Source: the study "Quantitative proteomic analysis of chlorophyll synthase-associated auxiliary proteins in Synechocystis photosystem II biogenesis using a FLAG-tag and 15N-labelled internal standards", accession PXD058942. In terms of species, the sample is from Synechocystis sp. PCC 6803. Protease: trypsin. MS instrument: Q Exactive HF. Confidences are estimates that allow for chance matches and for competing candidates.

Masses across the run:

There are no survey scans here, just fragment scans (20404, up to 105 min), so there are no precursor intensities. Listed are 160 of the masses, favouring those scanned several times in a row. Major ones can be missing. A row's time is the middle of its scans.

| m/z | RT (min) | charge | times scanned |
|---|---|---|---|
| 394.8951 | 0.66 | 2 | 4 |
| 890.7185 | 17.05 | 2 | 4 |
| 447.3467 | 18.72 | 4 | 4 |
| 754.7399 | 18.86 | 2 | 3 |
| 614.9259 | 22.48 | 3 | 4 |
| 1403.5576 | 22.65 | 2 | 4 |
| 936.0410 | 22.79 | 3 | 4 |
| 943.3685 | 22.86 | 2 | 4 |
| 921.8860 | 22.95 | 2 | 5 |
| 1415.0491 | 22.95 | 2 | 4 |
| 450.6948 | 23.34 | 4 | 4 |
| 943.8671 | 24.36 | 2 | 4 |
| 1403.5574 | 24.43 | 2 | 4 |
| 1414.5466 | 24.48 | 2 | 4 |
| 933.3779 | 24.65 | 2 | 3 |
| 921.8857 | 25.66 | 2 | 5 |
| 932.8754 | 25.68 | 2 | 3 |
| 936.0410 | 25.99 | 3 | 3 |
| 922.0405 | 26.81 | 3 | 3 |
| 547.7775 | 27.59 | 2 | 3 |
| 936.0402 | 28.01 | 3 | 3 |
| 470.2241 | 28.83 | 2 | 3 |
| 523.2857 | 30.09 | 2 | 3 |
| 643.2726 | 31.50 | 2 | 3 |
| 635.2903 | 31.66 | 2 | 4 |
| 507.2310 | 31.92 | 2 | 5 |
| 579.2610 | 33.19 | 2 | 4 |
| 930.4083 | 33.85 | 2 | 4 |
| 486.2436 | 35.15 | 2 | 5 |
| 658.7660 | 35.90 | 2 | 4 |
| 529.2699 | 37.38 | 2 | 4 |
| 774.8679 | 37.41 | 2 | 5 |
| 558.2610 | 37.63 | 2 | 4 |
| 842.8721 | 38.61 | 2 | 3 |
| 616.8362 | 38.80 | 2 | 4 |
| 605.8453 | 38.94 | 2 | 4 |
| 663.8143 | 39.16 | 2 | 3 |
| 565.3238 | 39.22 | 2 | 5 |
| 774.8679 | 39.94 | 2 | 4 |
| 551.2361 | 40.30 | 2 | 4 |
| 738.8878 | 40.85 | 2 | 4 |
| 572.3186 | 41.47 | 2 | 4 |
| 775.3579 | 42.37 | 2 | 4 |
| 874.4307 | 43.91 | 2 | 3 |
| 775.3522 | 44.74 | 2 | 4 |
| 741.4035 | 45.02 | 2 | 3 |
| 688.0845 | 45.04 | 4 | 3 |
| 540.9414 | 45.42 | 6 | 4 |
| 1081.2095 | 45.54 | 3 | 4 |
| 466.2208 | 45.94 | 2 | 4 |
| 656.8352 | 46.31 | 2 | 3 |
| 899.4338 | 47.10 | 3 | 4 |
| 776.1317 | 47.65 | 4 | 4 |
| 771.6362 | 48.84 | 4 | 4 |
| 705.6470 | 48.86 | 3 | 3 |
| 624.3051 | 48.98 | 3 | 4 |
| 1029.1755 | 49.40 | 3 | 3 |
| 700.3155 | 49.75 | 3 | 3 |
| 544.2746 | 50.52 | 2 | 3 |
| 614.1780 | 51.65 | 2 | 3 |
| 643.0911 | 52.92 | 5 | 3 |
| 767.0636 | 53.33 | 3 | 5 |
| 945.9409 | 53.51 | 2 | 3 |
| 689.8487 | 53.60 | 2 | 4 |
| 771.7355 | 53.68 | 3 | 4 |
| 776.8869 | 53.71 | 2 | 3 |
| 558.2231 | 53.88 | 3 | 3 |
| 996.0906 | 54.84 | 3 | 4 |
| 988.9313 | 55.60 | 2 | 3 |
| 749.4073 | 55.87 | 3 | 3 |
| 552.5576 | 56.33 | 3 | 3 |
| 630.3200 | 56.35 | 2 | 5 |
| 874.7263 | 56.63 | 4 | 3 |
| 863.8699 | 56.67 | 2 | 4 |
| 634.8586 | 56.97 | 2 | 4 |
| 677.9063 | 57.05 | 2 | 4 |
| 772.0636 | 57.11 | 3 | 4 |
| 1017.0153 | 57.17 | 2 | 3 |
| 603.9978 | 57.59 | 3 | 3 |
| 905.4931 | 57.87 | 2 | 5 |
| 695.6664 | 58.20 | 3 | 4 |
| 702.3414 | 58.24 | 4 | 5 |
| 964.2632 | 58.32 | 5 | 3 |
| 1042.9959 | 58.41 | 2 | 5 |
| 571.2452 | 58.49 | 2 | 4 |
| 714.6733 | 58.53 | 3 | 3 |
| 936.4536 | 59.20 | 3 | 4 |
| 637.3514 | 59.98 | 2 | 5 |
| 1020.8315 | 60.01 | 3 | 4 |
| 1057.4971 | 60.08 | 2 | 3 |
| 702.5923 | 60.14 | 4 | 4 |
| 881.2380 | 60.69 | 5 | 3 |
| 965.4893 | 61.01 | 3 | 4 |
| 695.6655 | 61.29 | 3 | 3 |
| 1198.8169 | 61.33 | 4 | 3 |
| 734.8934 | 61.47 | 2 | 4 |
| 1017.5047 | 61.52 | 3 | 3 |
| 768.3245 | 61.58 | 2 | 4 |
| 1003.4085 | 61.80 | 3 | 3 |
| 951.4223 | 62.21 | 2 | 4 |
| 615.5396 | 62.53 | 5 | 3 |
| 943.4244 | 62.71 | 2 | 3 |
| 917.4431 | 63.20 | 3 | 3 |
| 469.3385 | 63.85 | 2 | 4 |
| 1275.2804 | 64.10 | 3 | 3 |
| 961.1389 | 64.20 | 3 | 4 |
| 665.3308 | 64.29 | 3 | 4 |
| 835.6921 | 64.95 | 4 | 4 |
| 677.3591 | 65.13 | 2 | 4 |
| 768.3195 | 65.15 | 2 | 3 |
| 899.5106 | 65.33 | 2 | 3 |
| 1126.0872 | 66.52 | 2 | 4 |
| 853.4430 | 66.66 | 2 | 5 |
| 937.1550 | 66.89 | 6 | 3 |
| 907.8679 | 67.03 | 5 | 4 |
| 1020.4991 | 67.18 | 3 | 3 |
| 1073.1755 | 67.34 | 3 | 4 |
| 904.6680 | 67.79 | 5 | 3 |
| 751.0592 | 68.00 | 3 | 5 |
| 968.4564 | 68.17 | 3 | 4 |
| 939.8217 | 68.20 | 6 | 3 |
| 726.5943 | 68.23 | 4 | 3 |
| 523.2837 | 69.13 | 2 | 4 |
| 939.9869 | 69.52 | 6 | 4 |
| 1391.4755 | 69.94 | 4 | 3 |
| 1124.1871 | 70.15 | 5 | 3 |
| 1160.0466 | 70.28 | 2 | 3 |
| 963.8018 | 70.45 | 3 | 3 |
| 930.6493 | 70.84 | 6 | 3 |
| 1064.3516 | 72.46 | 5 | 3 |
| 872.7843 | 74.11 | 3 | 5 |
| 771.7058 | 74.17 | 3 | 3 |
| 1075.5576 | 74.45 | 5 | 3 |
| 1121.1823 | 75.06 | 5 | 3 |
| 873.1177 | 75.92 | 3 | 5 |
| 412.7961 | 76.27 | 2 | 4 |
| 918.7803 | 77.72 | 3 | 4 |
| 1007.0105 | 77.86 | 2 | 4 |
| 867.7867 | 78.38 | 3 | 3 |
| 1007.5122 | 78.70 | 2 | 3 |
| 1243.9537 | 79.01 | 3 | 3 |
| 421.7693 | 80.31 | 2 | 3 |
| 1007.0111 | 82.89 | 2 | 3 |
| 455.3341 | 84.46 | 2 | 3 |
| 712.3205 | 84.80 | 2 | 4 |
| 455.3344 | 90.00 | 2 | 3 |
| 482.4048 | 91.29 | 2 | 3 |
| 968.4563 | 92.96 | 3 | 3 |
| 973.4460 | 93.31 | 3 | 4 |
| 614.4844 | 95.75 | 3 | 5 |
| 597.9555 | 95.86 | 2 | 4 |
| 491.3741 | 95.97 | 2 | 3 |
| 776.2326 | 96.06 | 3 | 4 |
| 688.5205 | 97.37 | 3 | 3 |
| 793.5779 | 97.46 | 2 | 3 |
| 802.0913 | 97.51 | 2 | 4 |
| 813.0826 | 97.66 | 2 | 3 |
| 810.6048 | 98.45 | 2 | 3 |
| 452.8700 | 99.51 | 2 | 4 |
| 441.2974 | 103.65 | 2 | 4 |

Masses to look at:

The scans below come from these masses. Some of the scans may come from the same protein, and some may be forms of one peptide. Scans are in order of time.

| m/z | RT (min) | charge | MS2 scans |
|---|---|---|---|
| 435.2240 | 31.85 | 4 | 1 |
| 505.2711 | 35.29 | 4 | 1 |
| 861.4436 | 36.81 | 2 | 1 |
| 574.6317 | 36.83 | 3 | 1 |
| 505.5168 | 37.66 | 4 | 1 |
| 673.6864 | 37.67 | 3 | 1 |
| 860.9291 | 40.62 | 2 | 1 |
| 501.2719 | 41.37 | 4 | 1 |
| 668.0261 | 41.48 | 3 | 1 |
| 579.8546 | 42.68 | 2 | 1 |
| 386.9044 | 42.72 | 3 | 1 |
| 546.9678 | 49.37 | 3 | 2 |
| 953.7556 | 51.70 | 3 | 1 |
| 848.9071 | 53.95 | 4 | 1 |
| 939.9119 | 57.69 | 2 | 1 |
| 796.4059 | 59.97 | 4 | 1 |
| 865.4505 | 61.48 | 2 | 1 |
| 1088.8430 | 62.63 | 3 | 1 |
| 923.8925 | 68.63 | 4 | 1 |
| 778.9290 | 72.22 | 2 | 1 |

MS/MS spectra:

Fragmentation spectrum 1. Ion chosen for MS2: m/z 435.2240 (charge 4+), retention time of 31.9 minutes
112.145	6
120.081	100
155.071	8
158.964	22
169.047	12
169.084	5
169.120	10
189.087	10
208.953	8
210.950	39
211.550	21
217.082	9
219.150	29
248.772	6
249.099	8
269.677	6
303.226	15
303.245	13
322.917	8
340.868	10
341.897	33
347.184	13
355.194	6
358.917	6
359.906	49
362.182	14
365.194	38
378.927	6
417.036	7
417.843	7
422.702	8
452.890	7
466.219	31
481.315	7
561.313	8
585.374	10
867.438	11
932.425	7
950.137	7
Fragment assignments:
m/z 120.08: immonium F
m/z 365.19: b3
m/z 466.22: y8(2+)
m/z 347.18: b3-H2O
m/z 867.44: y8-CH4SO
m/z 249.10: b2-NH3
m/z 561.31: b5
m/z 422.70: y7(2+)
Candidate: QHVPVFVSEQM[Oxidation]VGHK
Assignment confidence: fairly high, 90%
From: Small ribosomal subunit protein uS19 (rpsS, P73316)

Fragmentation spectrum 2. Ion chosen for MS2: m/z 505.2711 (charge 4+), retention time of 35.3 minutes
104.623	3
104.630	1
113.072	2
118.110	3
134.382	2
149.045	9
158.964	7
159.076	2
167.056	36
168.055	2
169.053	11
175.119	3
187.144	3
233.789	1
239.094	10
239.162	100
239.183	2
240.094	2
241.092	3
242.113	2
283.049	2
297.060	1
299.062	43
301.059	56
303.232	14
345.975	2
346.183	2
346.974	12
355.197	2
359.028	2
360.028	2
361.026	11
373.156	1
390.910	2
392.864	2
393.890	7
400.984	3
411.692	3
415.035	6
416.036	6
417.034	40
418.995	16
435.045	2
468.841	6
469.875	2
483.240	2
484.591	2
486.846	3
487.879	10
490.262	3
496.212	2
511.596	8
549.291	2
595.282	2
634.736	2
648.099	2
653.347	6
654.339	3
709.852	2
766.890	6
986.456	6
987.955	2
Fragment assignments:
m/z 511.60: y14(3+)
m/z 653.35: y6
m/z 766.89: y14(2+)
m/z 654.34: y12(2+)
m/z 175.12: y1
m/z 709.85: y13-NH3(2+)
m/z 549.29: y15(3+)
m/z 346.18: y3
m/z 159.08: b2
m/z 242.11: b3-H2O
m/z 483.24: y4
m/z 355.20: b4-H2O
Candidate: ASTILPQM[Oxidation]VGHTIAVHNGR
Assignment confidence: fairly high, 90%
From: Small ribosomal subunit protein uS19 (rpsS, P73316)

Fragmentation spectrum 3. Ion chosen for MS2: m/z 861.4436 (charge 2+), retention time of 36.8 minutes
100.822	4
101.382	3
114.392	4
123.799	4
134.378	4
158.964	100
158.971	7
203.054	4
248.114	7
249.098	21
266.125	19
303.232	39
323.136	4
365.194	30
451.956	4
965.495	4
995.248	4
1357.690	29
Fragment assignments:
m/z 365.19: b3
m/z 1357.69: y12
m/z 249.10: b2-NH3
m/z 266.13: b2
m/z 248.11: b2-H2O
Candidate: QHVPVFVSEQMVGHK
Assignment confidence: low, 60%
From: Small ribosomal subunit protein uS19 (rpsS, P73316), if the peptide is right

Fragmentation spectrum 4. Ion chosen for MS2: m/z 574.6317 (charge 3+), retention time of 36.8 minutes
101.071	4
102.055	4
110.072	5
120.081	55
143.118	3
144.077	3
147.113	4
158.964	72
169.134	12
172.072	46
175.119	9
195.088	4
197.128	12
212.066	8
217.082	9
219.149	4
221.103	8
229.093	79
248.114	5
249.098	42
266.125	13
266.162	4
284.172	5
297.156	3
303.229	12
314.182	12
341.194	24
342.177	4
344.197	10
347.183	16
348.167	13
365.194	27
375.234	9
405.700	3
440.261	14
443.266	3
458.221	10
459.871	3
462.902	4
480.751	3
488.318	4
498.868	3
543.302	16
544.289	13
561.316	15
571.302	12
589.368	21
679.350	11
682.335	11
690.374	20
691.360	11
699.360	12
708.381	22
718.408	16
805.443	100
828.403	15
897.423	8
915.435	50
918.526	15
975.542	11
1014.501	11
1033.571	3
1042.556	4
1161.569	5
Compared with scan 1, this peptide measures about 15.99 Da lighter. Shared peaks include scan 1's b3 and b5. Moved by the same mass, divided by the ion's charge: that scan's y8(2+) to 458.22.
Fragment assignments:
m/z 120.08: immonium F
m/z 915.44: y8
m/z 249.10: b2-NH3
m/z 365.19: b3
m/z 341.19: y3
m/z 708.38: b6
m/z 690.37: b6-H2O
m/z 347.18: b3-H2O
m/z 543.30: b5-H2O
m/z 828.40: y7
m/z 561.32: b5
m/z 440.26: y4
m/z 544.29: b5-NH3
m/z 348.17: b3-NH3
m/z 266.13: b2
m/z 571.30: y5
m/z 169.13: int VP-CO
m/z 197.13: int VP
m/z 699.36: y6
m/z 1014.50: y9
m/z 682.34: y6-NH3
m/z 679.35: y12(2+)
m/z 344.20: int PVF
m/z 458.22: y8(2+)
m/z 217.08: int SE
m/z 897.42: y8-H2O
m/z 248.11: b2-H2O
m/z 1161.57: y10
m/z 110.07: immonium H
m/z 284.17: y2
m/z 195.09: int GH
m/z 101.07: a1
m/z 147.11: y1
m/z 102.06: immonium E
m/z 266.16: y2-H2O
m/z 443.27: int VPVF
m/z 405.70: y7-H2O(2+)
Candidate: QHVPVFVSEQMVGHK
Assignment confidence: high, 99%
From: Small ribosomal subunit protein uS19 (rpsS, P73316)
Apparently also in the isolation window: NGGISETITVR (2+), giving b2 172.07, y1 175.12, b3 229.09, b4 342.18, y3 375.23, y4 488.32, y5 589.37, y6 718.41, y7 805.44, y8 918.53, y9 975.54

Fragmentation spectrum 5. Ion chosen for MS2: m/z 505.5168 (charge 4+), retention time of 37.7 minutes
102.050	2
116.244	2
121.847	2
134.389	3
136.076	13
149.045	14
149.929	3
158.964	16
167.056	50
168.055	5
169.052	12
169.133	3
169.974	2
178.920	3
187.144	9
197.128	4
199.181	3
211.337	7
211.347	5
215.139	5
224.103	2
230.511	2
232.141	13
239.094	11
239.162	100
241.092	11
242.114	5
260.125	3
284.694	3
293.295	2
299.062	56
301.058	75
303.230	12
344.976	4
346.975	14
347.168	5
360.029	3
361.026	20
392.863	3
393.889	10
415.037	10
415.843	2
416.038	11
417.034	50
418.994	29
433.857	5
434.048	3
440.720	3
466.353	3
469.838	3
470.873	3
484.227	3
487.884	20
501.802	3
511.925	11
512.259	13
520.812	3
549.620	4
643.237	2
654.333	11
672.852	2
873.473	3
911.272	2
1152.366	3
Relative to scan 2, the neutral mass is about 0.98 Da heavier. Shifted by that mass, divided by the ion's charge: scan 2's y3 to 347.17, y4 to 484.23, y6 to 654.33, y14(3+) to 511.93, y15(3+) to 549.62.
Fragment assignments:
m/z 512.26: y14(3+)+i
m/z 232.14: y2
m/z 654.33: y6
m/z 511.93: y14(3+)
m/z 242.11: b3-H2O
m/z 347.17: y3
m/z 549.62: y15(3+)
m/z 484.23: y4
m/z 260.13: b3
Candidate: ASTILPQM[Oxidation]VGHTIAVHN[Deamidated]GR
Assignment confidence: low, 60%
From: Small ribosomal subunit protein uS19 (rpsS, P73316), if the peptide is right

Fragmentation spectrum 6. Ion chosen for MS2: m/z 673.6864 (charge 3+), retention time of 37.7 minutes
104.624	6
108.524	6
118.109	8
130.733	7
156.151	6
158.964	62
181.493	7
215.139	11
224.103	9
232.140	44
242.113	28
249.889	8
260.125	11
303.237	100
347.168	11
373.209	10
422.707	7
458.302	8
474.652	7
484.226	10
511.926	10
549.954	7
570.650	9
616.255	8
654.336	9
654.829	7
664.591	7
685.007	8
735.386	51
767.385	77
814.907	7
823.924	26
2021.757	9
Compared with scan 2, the neutral mass is about 0.98 Da heavier. Moved by the same mass, divided by the ion's charge: scan 2's y3 to 347.17, y4 to 484.23, y6 to 654.34, y12(2+) to 654.83, y14(2+) to 767.39.
Fragment assignments:
m/z 767.39: y14(2+)
m/z 735.39: y14-CH4SO(2+)
m/z 232.14: y2
m/z 242.11: b3-H2O
m/z 823.92: y15(2+)
m/z 260.13: b3
m/z 347.17: y3
m/z 215.14: int TI
m/z 484.23: y4
m/z 373.21: b4
m/z 654.34: y6
m/z 654.83: y12(2+)
Candidate: ASTILPQM[Oxidation]VGHTIAVHN[Deamidated]GR
Assignment confidence: fairly high, 90%
From: Small ribosomal subunit protein uS19 (rpsS, P73316)

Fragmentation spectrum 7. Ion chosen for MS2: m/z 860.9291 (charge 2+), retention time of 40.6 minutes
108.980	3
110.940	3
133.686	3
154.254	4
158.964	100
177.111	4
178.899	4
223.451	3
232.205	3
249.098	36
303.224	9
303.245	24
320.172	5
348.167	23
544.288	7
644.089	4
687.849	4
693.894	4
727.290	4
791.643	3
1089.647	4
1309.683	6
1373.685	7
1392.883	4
Fragment assignments:
m/z 249.10: b2
m/z 348.17: b3
m/z 1373.69: y12
m/z 544.29: b5
m/z 1309.68: y12-CH4SO
m/z 320.17: a3
Candidate: [Gln->pyro-Glu]-QHVPVFVSEQM[Oxidation]VGHK
Assignment confidence: low, 60%
From: Small ribosomal subunit protein uS19 (rpsS, P73316), if the peptide is right

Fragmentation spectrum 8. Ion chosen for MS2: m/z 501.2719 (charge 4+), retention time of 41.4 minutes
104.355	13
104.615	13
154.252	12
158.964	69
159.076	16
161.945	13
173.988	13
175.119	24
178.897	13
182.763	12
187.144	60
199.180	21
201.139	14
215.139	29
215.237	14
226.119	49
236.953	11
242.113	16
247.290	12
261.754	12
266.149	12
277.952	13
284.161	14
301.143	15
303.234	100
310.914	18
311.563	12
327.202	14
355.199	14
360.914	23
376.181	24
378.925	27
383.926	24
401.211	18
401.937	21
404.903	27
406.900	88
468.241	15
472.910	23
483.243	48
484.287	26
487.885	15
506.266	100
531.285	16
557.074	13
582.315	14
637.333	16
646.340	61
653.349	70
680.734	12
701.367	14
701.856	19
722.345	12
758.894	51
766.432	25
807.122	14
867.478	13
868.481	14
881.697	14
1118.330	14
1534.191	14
Against scan 2, this peptide measures about 16.00 Da lighter. Shared peaks include scan 2's b2, y1, y4 and y6. Moved by the same mass, divided by the ion's charge: scan 2's y12(2+) to 646.34, y14(2+) to 758.89, y14(3+) to 506.27.
Fragment assignments:
m/z 506.27: y14(3+)
m/z 653.35: y6
m/z 646.34: y12(2+)
m/z 758.89: y14(2+)
m/z 483.24: y4
m/z 766.43: y7
m/z 175.12: y1
m/z 701.86: y13-NH3(2+)
m/z 159.08: b2
m/z 531.29: y10(2+)
m/z 242.11: b3-H2O
m/z 637.33: y12-H2O(2+)
m/z 582.32: y5
m/z 868.48: y8+i
m/z 701.37: y13-H2O(2+)
m/z 355.20: b4-H2O
m/z 867.48: y8
Candidate: ASTILPQMVGHTIAVHNGR
Assignment confidence: high, 99%
From: Small ribosomal subunit protein uS19 (rpsS, P73316)

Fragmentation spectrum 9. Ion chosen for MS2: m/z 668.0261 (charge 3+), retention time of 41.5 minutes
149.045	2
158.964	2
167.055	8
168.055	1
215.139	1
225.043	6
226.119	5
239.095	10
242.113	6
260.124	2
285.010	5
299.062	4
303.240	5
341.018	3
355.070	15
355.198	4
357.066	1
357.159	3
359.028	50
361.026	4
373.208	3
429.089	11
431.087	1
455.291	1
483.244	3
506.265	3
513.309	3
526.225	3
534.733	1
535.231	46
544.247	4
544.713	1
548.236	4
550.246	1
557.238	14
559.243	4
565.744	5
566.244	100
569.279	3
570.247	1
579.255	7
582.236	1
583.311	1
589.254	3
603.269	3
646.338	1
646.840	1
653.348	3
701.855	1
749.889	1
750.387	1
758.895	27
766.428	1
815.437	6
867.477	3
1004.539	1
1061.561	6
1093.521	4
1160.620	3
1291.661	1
The same neutral mass as scan 8, at another charge and at about the same time. The peaks in common include that scan's y4, y6, y7, y8, y12(2+) and y14(2+).
Fragment assignments:
m/z 758.90: y14(2+)
m/z 242.11: b3-H2O
m/z 1061.56: y10
m/z 815.44: y15(2+)
m/z 355.20: b4-H2O
m/z 867.48: y8
m/z 653.35: y6
m/z 373.21: b4
m/z 483.24: y4
m/z 1160.62: y11
m/z 260.12: b3
m/z 646.84: y12(2+)+i
m/z 750.39: y14-NH3(2+)
m/z 646.34: y12(2+)
m/z 1291.66: y12
m/z 1004.54: y9
m/z 701.86: y13-NH3(2+)
m/z 749.89: y14-H2O(2+)
m/z 766.43: y7
Candidate: ASTILPQMVGHTIAVHNGR
Assignment confidence: high, 99%
From: Small ribosomal subunit protein uS19 (rpsS, P73316)

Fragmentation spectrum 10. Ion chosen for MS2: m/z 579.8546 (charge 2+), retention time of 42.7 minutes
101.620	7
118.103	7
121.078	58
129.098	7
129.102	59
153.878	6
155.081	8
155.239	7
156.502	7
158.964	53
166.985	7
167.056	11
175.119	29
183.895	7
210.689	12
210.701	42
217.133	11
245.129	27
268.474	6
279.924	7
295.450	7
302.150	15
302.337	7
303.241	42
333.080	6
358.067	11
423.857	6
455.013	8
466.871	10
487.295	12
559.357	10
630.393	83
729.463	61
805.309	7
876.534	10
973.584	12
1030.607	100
Fragment assignments:
m/z 1030.61: y10
m/z 630.39: y6
m/z 729.46: y7
m/z 175.12: y1
m/z 245.13: int PF
m/z 302.15: int GPF
m/z 973.58: y9
m/z 487.30: y9(2+)
m/z 217.13: int PF-CO
m/z 559.36: y5
m/z 876.53: y8
m/z 155.08: int GP
Candidate: KGPFVAASLLR
Assignment confidence: high, 99%
From: Small ribosomal subunit protein uS19 (rpsS, P73316)

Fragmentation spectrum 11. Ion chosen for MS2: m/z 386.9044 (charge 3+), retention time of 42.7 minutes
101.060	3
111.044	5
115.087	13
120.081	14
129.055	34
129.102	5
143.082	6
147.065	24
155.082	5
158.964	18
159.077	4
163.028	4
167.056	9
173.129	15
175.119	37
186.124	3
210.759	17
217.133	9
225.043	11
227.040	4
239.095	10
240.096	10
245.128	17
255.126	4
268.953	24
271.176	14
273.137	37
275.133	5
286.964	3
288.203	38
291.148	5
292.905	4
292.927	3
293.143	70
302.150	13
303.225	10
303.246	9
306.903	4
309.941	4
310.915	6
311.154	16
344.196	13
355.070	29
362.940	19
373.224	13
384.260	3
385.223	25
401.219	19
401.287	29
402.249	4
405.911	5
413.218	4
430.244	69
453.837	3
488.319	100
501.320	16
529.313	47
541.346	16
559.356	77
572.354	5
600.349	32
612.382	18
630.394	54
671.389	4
Same neutral mass as scan 10, at another charge and at about the same time. Recurring here: scan 10's y1, y5 and y6.
Fragment assignments:
m/z 488.32: y4
m/z 559.36: y5
m/z 430.24: b4
m/z 630.39: y6
m/z 529.31: b5
m/z 288.20: y2
m/z 175.12: y1
m/z 600.35: b6
m/z 401.29: y3
m/z 401.22: int GPFV
m/z 612.38: y6-H2O
m/z 245.13: int PF
m/z 541.35: y5-H2O
m/z 501.32: a5
m/z 271.18: y2-NH3
m/z 120.08: immonium F
m/z 344.20: int PFV
m/z 302.15: int GPF
m/z 115.09: int AA-CO
m/z 217.13: int PF-CO
m/z 143.08: int AA
m/z 572.35: a6
m/z 155.08: int GP
m/z 413.22: b4-NH3
m/z 159.08: int AS
m/z 402.25: a4
m/z 671.39: b7
m/z 186.12: b2
m/z 384.26: y3-NH3
Candidate: KGPFVAASLLR
Assignment confidence: high, 99%
From: Small ribosomal subunit protein uS19 (rpsS, P73316)

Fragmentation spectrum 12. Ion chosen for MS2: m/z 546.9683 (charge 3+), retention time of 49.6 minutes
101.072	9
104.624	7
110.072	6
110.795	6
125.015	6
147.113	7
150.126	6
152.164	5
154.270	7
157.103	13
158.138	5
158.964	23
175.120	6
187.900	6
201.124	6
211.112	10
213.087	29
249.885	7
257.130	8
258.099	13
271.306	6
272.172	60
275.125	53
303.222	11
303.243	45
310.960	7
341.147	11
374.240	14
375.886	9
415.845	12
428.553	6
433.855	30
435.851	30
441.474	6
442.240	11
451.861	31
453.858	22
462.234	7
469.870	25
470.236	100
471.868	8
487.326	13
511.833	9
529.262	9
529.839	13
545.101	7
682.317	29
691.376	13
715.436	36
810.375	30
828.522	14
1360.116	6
Fragment assignments:
m/z 470.24: b4
m/z 715.44: y6
m/z 810.38: b7
m/z 682.32: b6
m/z 374.24: y3
m/z 828.52: y7
m/z 487.33: y4
m/z 341.15: int PDQ
m/z 442.24: a4
m/z 101.07: immonium Q
m/z 462.23: b8(2+)
m/z 147.11: y1
Candidate: RSPEPDQLDLLNLK as its M+1 isotope
Assignment confidence: high, 99%
From: Slr1724 protein (slr1724, P73856)

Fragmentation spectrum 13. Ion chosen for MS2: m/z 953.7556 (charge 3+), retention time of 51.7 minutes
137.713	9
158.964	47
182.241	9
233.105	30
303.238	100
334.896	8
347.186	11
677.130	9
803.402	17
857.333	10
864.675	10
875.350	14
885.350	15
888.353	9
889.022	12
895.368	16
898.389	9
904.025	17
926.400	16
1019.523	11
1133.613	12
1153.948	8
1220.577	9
Fragment assignments: none made
Candidate: unassigned

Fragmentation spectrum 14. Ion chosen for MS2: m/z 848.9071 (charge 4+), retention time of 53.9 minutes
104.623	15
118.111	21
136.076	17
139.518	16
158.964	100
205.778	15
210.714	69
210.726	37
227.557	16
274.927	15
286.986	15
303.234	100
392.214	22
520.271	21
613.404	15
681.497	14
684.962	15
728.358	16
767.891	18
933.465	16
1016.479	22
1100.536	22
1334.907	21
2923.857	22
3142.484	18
Fragment assignments:
m/z 392.21: y4
m/z 520.27: y5
m/z 136.08: immonium Y
m/z 728.36: b6
m/z 933.47: y9
Candidate: KDIENQYETQITQIEHEVSSSGQEVQSSAK
Assignment confidence: low, 60%
From: Keratin, type I cytoskeletal 9 (KRT9, P35527, Homo sapiens) (or a close relative), a common contaminant, if the peptide is right

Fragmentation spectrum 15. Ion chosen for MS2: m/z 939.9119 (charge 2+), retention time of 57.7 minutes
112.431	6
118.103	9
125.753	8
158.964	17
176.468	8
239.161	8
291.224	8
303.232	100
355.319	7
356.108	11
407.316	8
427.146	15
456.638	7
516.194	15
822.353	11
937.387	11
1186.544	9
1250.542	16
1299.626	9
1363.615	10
Fragment assignments:
m/z 1250.54: y11
m/z 516.19: b5
m/z 427.15: b4-H2O
m/z 937.39: y8
m/z 356.11: b3-H2O
m/z 822.35: y7
m/z 1363.62: y12
m/z 1299.63: y12-CH4SO
m/z 1186.54: y11-CH4SO
Candidate: EEDAAIEALDGAEWM[Oxidation]GR
Assignment confidence: fairly high, 90%
From: RNA-binding protein (ssr1480, P73557)

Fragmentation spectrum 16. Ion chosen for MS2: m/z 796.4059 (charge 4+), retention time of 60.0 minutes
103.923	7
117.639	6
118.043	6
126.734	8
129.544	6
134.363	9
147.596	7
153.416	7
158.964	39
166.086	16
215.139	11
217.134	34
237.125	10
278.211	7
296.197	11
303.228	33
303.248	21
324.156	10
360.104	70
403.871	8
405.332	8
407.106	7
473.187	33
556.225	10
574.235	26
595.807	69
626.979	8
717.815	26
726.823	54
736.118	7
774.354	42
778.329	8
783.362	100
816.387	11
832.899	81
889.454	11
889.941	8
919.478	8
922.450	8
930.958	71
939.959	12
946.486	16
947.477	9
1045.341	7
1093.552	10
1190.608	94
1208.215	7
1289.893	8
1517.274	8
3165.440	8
Fragment assignments:
m/z 783.36: b14(2+)
m/z 1190.61: y11
m/z 832.90: b15(2+)
m/z 930.96: b17-H2O(2+)
m/z 595.81: y11(2+)
m/z 726.82: b13(2+)
m/z 774.35: b14-H2O(2+)
m/z 717.82: b13-H2O(2+)
m/z 946.49: y9
m/z 939.96: b17(2+)
m/z 215.14: int TL
m/z 1093.55: y10
m/z 626.98: b17(3+)
Candidate: DLNGHTDRPSEETLVITIPFGSGQELVEK as its M+1 isotope
Assignment confidence: fairly high, 90%
From: Slr1724 protein (slr1724, P73856)

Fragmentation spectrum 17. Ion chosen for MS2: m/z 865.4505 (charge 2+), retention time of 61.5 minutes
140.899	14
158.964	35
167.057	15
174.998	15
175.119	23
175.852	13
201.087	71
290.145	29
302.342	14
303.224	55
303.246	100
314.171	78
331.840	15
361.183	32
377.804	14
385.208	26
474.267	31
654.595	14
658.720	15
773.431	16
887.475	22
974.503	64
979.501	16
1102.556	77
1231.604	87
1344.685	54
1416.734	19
Fragment assignments:
m/z 1231.60: y10
m/z 314.17: b3
m/z 1102.56: y9
m/z 201.09: b2
m/z 974.50: y8
m/z 1344.69: y11
m/z 361.18: y3
m/z 474.27: y4
m/z 290.15: y2
m/z 385.21: b4
m/z 175.12: y1
m/z 887.48: y7
m/z 773.43: y6
Candidate: AELALEQSNWLLADR as its M+1 isotope
Assignment confidence: high, 99%
From: Slr1724 protein (slr1724, P73856)

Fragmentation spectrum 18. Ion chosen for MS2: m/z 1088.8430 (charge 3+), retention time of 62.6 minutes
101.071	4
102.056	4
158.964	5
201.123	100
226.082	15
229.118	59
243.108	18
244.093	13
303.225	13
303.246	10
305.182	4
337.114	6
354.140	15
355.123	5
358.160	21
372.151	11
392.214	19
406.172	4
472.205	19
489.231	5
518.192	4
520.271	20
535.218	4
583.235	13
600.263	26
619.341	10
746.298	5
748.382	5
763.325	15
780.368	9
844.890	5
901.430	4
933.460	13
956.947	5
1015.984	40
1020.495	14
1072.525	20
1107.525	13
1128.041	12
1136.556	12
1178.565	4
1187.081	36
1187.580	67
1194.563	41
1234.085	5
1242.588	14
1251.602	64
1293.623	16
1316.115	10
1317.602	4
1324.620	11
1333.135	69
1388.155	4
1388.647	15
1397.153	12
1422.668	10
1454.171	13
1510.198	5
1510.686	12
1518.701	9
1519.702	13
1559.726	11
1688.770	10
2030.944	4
Fragment assignments:
m/z 201.12: a2
m/z 1333.14: y24(2+)
m/z 1187.58: y22(2+)+i
m/z 1251.60: y23(2+)
m/z 229.12: b2
m/z 1194.56: y12
m/z 1015.98: y19(2+)
m/z 1187.08: y22(2+)
m/z 600.26: b5
m/z 358.16: b3
m/z 1072.53: y20(2+)
m/z 520.27: y5
m/z 392.21: y4
m/z 472.21: b4
m/z 243.11: int NQ
m/z 1293.62: y13
m/z 226.08: int EN-H2O
m/z 763.33: b6
m/z 354.14: int ENQ-H2O
m/z 1388.65: y25-NH3(2+)
m/z 1020.50: y10
m/z 1242.59: y23-H2O(2+)
m/z 583.24: b5-NH3
m/z 933.46: y9
m/z 1107.53: y11
m/z 1454.17: y26(2+)
m/z 244.09: int EN
m/z 1128.04: y21-NH3(2+)
m/z 1397.15: y25(2+)
m/z 1136.56: y21(2+)
m/z 1324.62: y24-NH3(2+)
m/z 372.15: int ENQ
m/z 1559.73: y15
m/z 1422.67: y14
m/z 619.34: y6
m/z 1688.77: y16
m/z 780.37: y15(2+)
m/z 1518.70: y27(2+)
m/z 844.89: y16(2+)
m/z 748.38: y7
m/z 956.95: y18-NH3(2+)
m/z 1510.20: y27-NH3(2+)
m/z 746.30: b6-NH3
m/z 901.43: y17(2+)
m/z 305.18: y3
m/z 406.17: int NQY
m/z 1178.57: y22-NH3(2+)
m/z 101.07: immonium Q
m/z 535.22: int ENQY
m/z 2030.94: y19
m/z 1317.60: b11-H2O
m/z 102.06: immonium E
m/z 1388.16: y25-H2O(2+)
Candidate: DIENQYETQITQIEHEVSSSGQEVQSSAK
Assignment confidence: high, 99%
From: Keratin, type I cytoskeletal 9 (KRT9, P35527, Homo sapiens) (or a close relative), a common contaminant

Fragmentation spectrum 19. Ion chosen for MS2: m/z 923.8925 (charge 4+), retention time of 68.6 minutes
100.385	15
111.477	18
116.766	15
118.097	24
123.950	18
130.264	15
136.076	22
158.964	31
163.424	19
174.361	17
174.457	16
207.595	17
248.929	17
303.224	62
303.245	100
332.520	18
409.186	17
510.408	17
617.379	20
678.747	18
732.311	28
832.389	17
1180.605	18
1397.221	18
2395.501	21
Fragment assignments: none made
Candidate: none found

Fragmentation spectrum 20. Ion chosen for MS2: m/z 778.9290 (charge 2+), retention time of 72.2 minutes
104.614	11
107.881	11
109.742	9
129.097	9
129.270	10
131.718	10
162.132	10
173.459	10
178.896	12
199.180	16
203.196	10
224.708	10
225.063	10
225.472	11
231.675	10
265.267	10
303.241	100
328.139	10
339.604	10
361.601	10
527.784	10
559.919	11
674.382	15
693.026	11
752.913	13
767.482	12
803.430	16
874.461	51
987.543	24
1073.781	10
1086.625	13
Fragment assignments:
m/z 874.46: y8
m/z 987.54: y9
m/z 199.18: a2
m/z 803.43: y7
m/z 674.38: y6
m/z 1086.63: y10
Candidate: LLEDVLAEEILSGR
Assignment confidence: fairly high, 90%
From: ATP-dependent Clp protease regulatory subunit (clpC, Q55662)

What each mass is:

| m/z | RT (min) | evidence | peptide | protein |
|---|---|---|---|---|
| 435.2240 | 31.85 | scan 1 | QHVPVFVSEQM[Oxidation]VGHK | rpsS |
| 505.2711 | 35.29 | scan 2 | ASTILPQM[Oxidation]VGHTIAVHNGR | rpsS |
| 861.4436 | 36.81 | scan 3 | QHVPVFVSEQMVGHK (uncertain) | rpsS, if the peptide is right |
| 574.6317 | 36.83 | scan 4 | QHVPVFVSEQMVGHK | rpsS |
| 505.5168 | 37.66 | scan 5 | ASTILPQM[Oxidation]VGHTIAVHN[Deamidated]GR (uncertain) | rpsS, if the peptide is right |
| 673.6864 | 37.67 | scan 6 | ASTILPQM[Oxidation]VGHTIAVHN[Deamidated]GR | rpsS |
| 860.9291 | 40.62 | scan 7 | [Gln->pyro-Glu]-QHVPVFVSEQM[Oxidation]VGHK (uncertain) | rpsS, if the peptide is right |
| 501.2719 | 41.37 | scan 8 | ASTILPQMVGHTIAVHNGR | rpsS |
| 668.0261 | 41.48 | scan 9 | ASTILPQMVGHTIAVHNGR | rpsS |
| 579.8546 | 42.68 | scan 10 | KGPFVAASLLR | rpsS |
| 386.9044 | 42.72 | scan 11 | KGPFVAASLLR | rpsS |
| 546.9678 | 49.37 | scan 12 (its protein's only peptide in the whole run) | RSPEPDQLDLLNLK as its M+1 isotope | Slr1724 protein (P73856) (rests on one peptide) |
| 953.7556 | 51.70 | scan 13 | unknown | - |
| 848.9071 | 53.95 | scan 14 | KDIENQYETQITQIEHEVSSSGQEVQSSAK (uncertain) | KRT9 of Homo sapiens (or a close relative), a contaminant, if the peptide is right |
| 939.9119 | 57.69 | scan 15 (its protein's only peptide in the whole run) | EEDAAIEALDGAEWM[Oxidation]GR | RNA-binding protein (P73557) (rests on one peptide) |
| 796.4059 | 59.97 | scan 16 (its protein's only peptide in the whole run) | DLNGHTDRPSEETLVITIPFGSGQELVEK as its M+1 isotope | Slr1724 protein (P73856) (rests on one peptide) |
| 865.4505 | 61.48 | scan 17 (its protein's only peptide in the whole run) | AELALEQSNWLLADR as its M+1 isotope | Slr1724 protein (P73856) (rests on one peptide) |
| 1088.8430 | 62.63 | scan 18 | DIENQYETQITQIEHEVSSSGQEVQSSAK | KRT9 of Homo sapiens (or a close relative), a contaminant |
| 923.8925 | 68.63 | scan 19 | unknown | - |
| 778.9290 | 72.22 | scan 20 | LLEDVLAEEILSGR | clpC |

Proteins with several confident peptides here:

- Scans 1, 2, 4, 6, 8, 9, 10 and 11: 3 peptides of Small ribosomal subunit protein uS19 (rpsS, P73316). These scans cover residues 7-17 and 37-70 of its 92 residues. Scans 3, 5 and 7 may belong here too.
- Scans 12, 16 and 17: 3 peptides of Slr1724 protein (slr1724, P73856). These scans cover residues 82-110 and 124-152 of its 264 residues.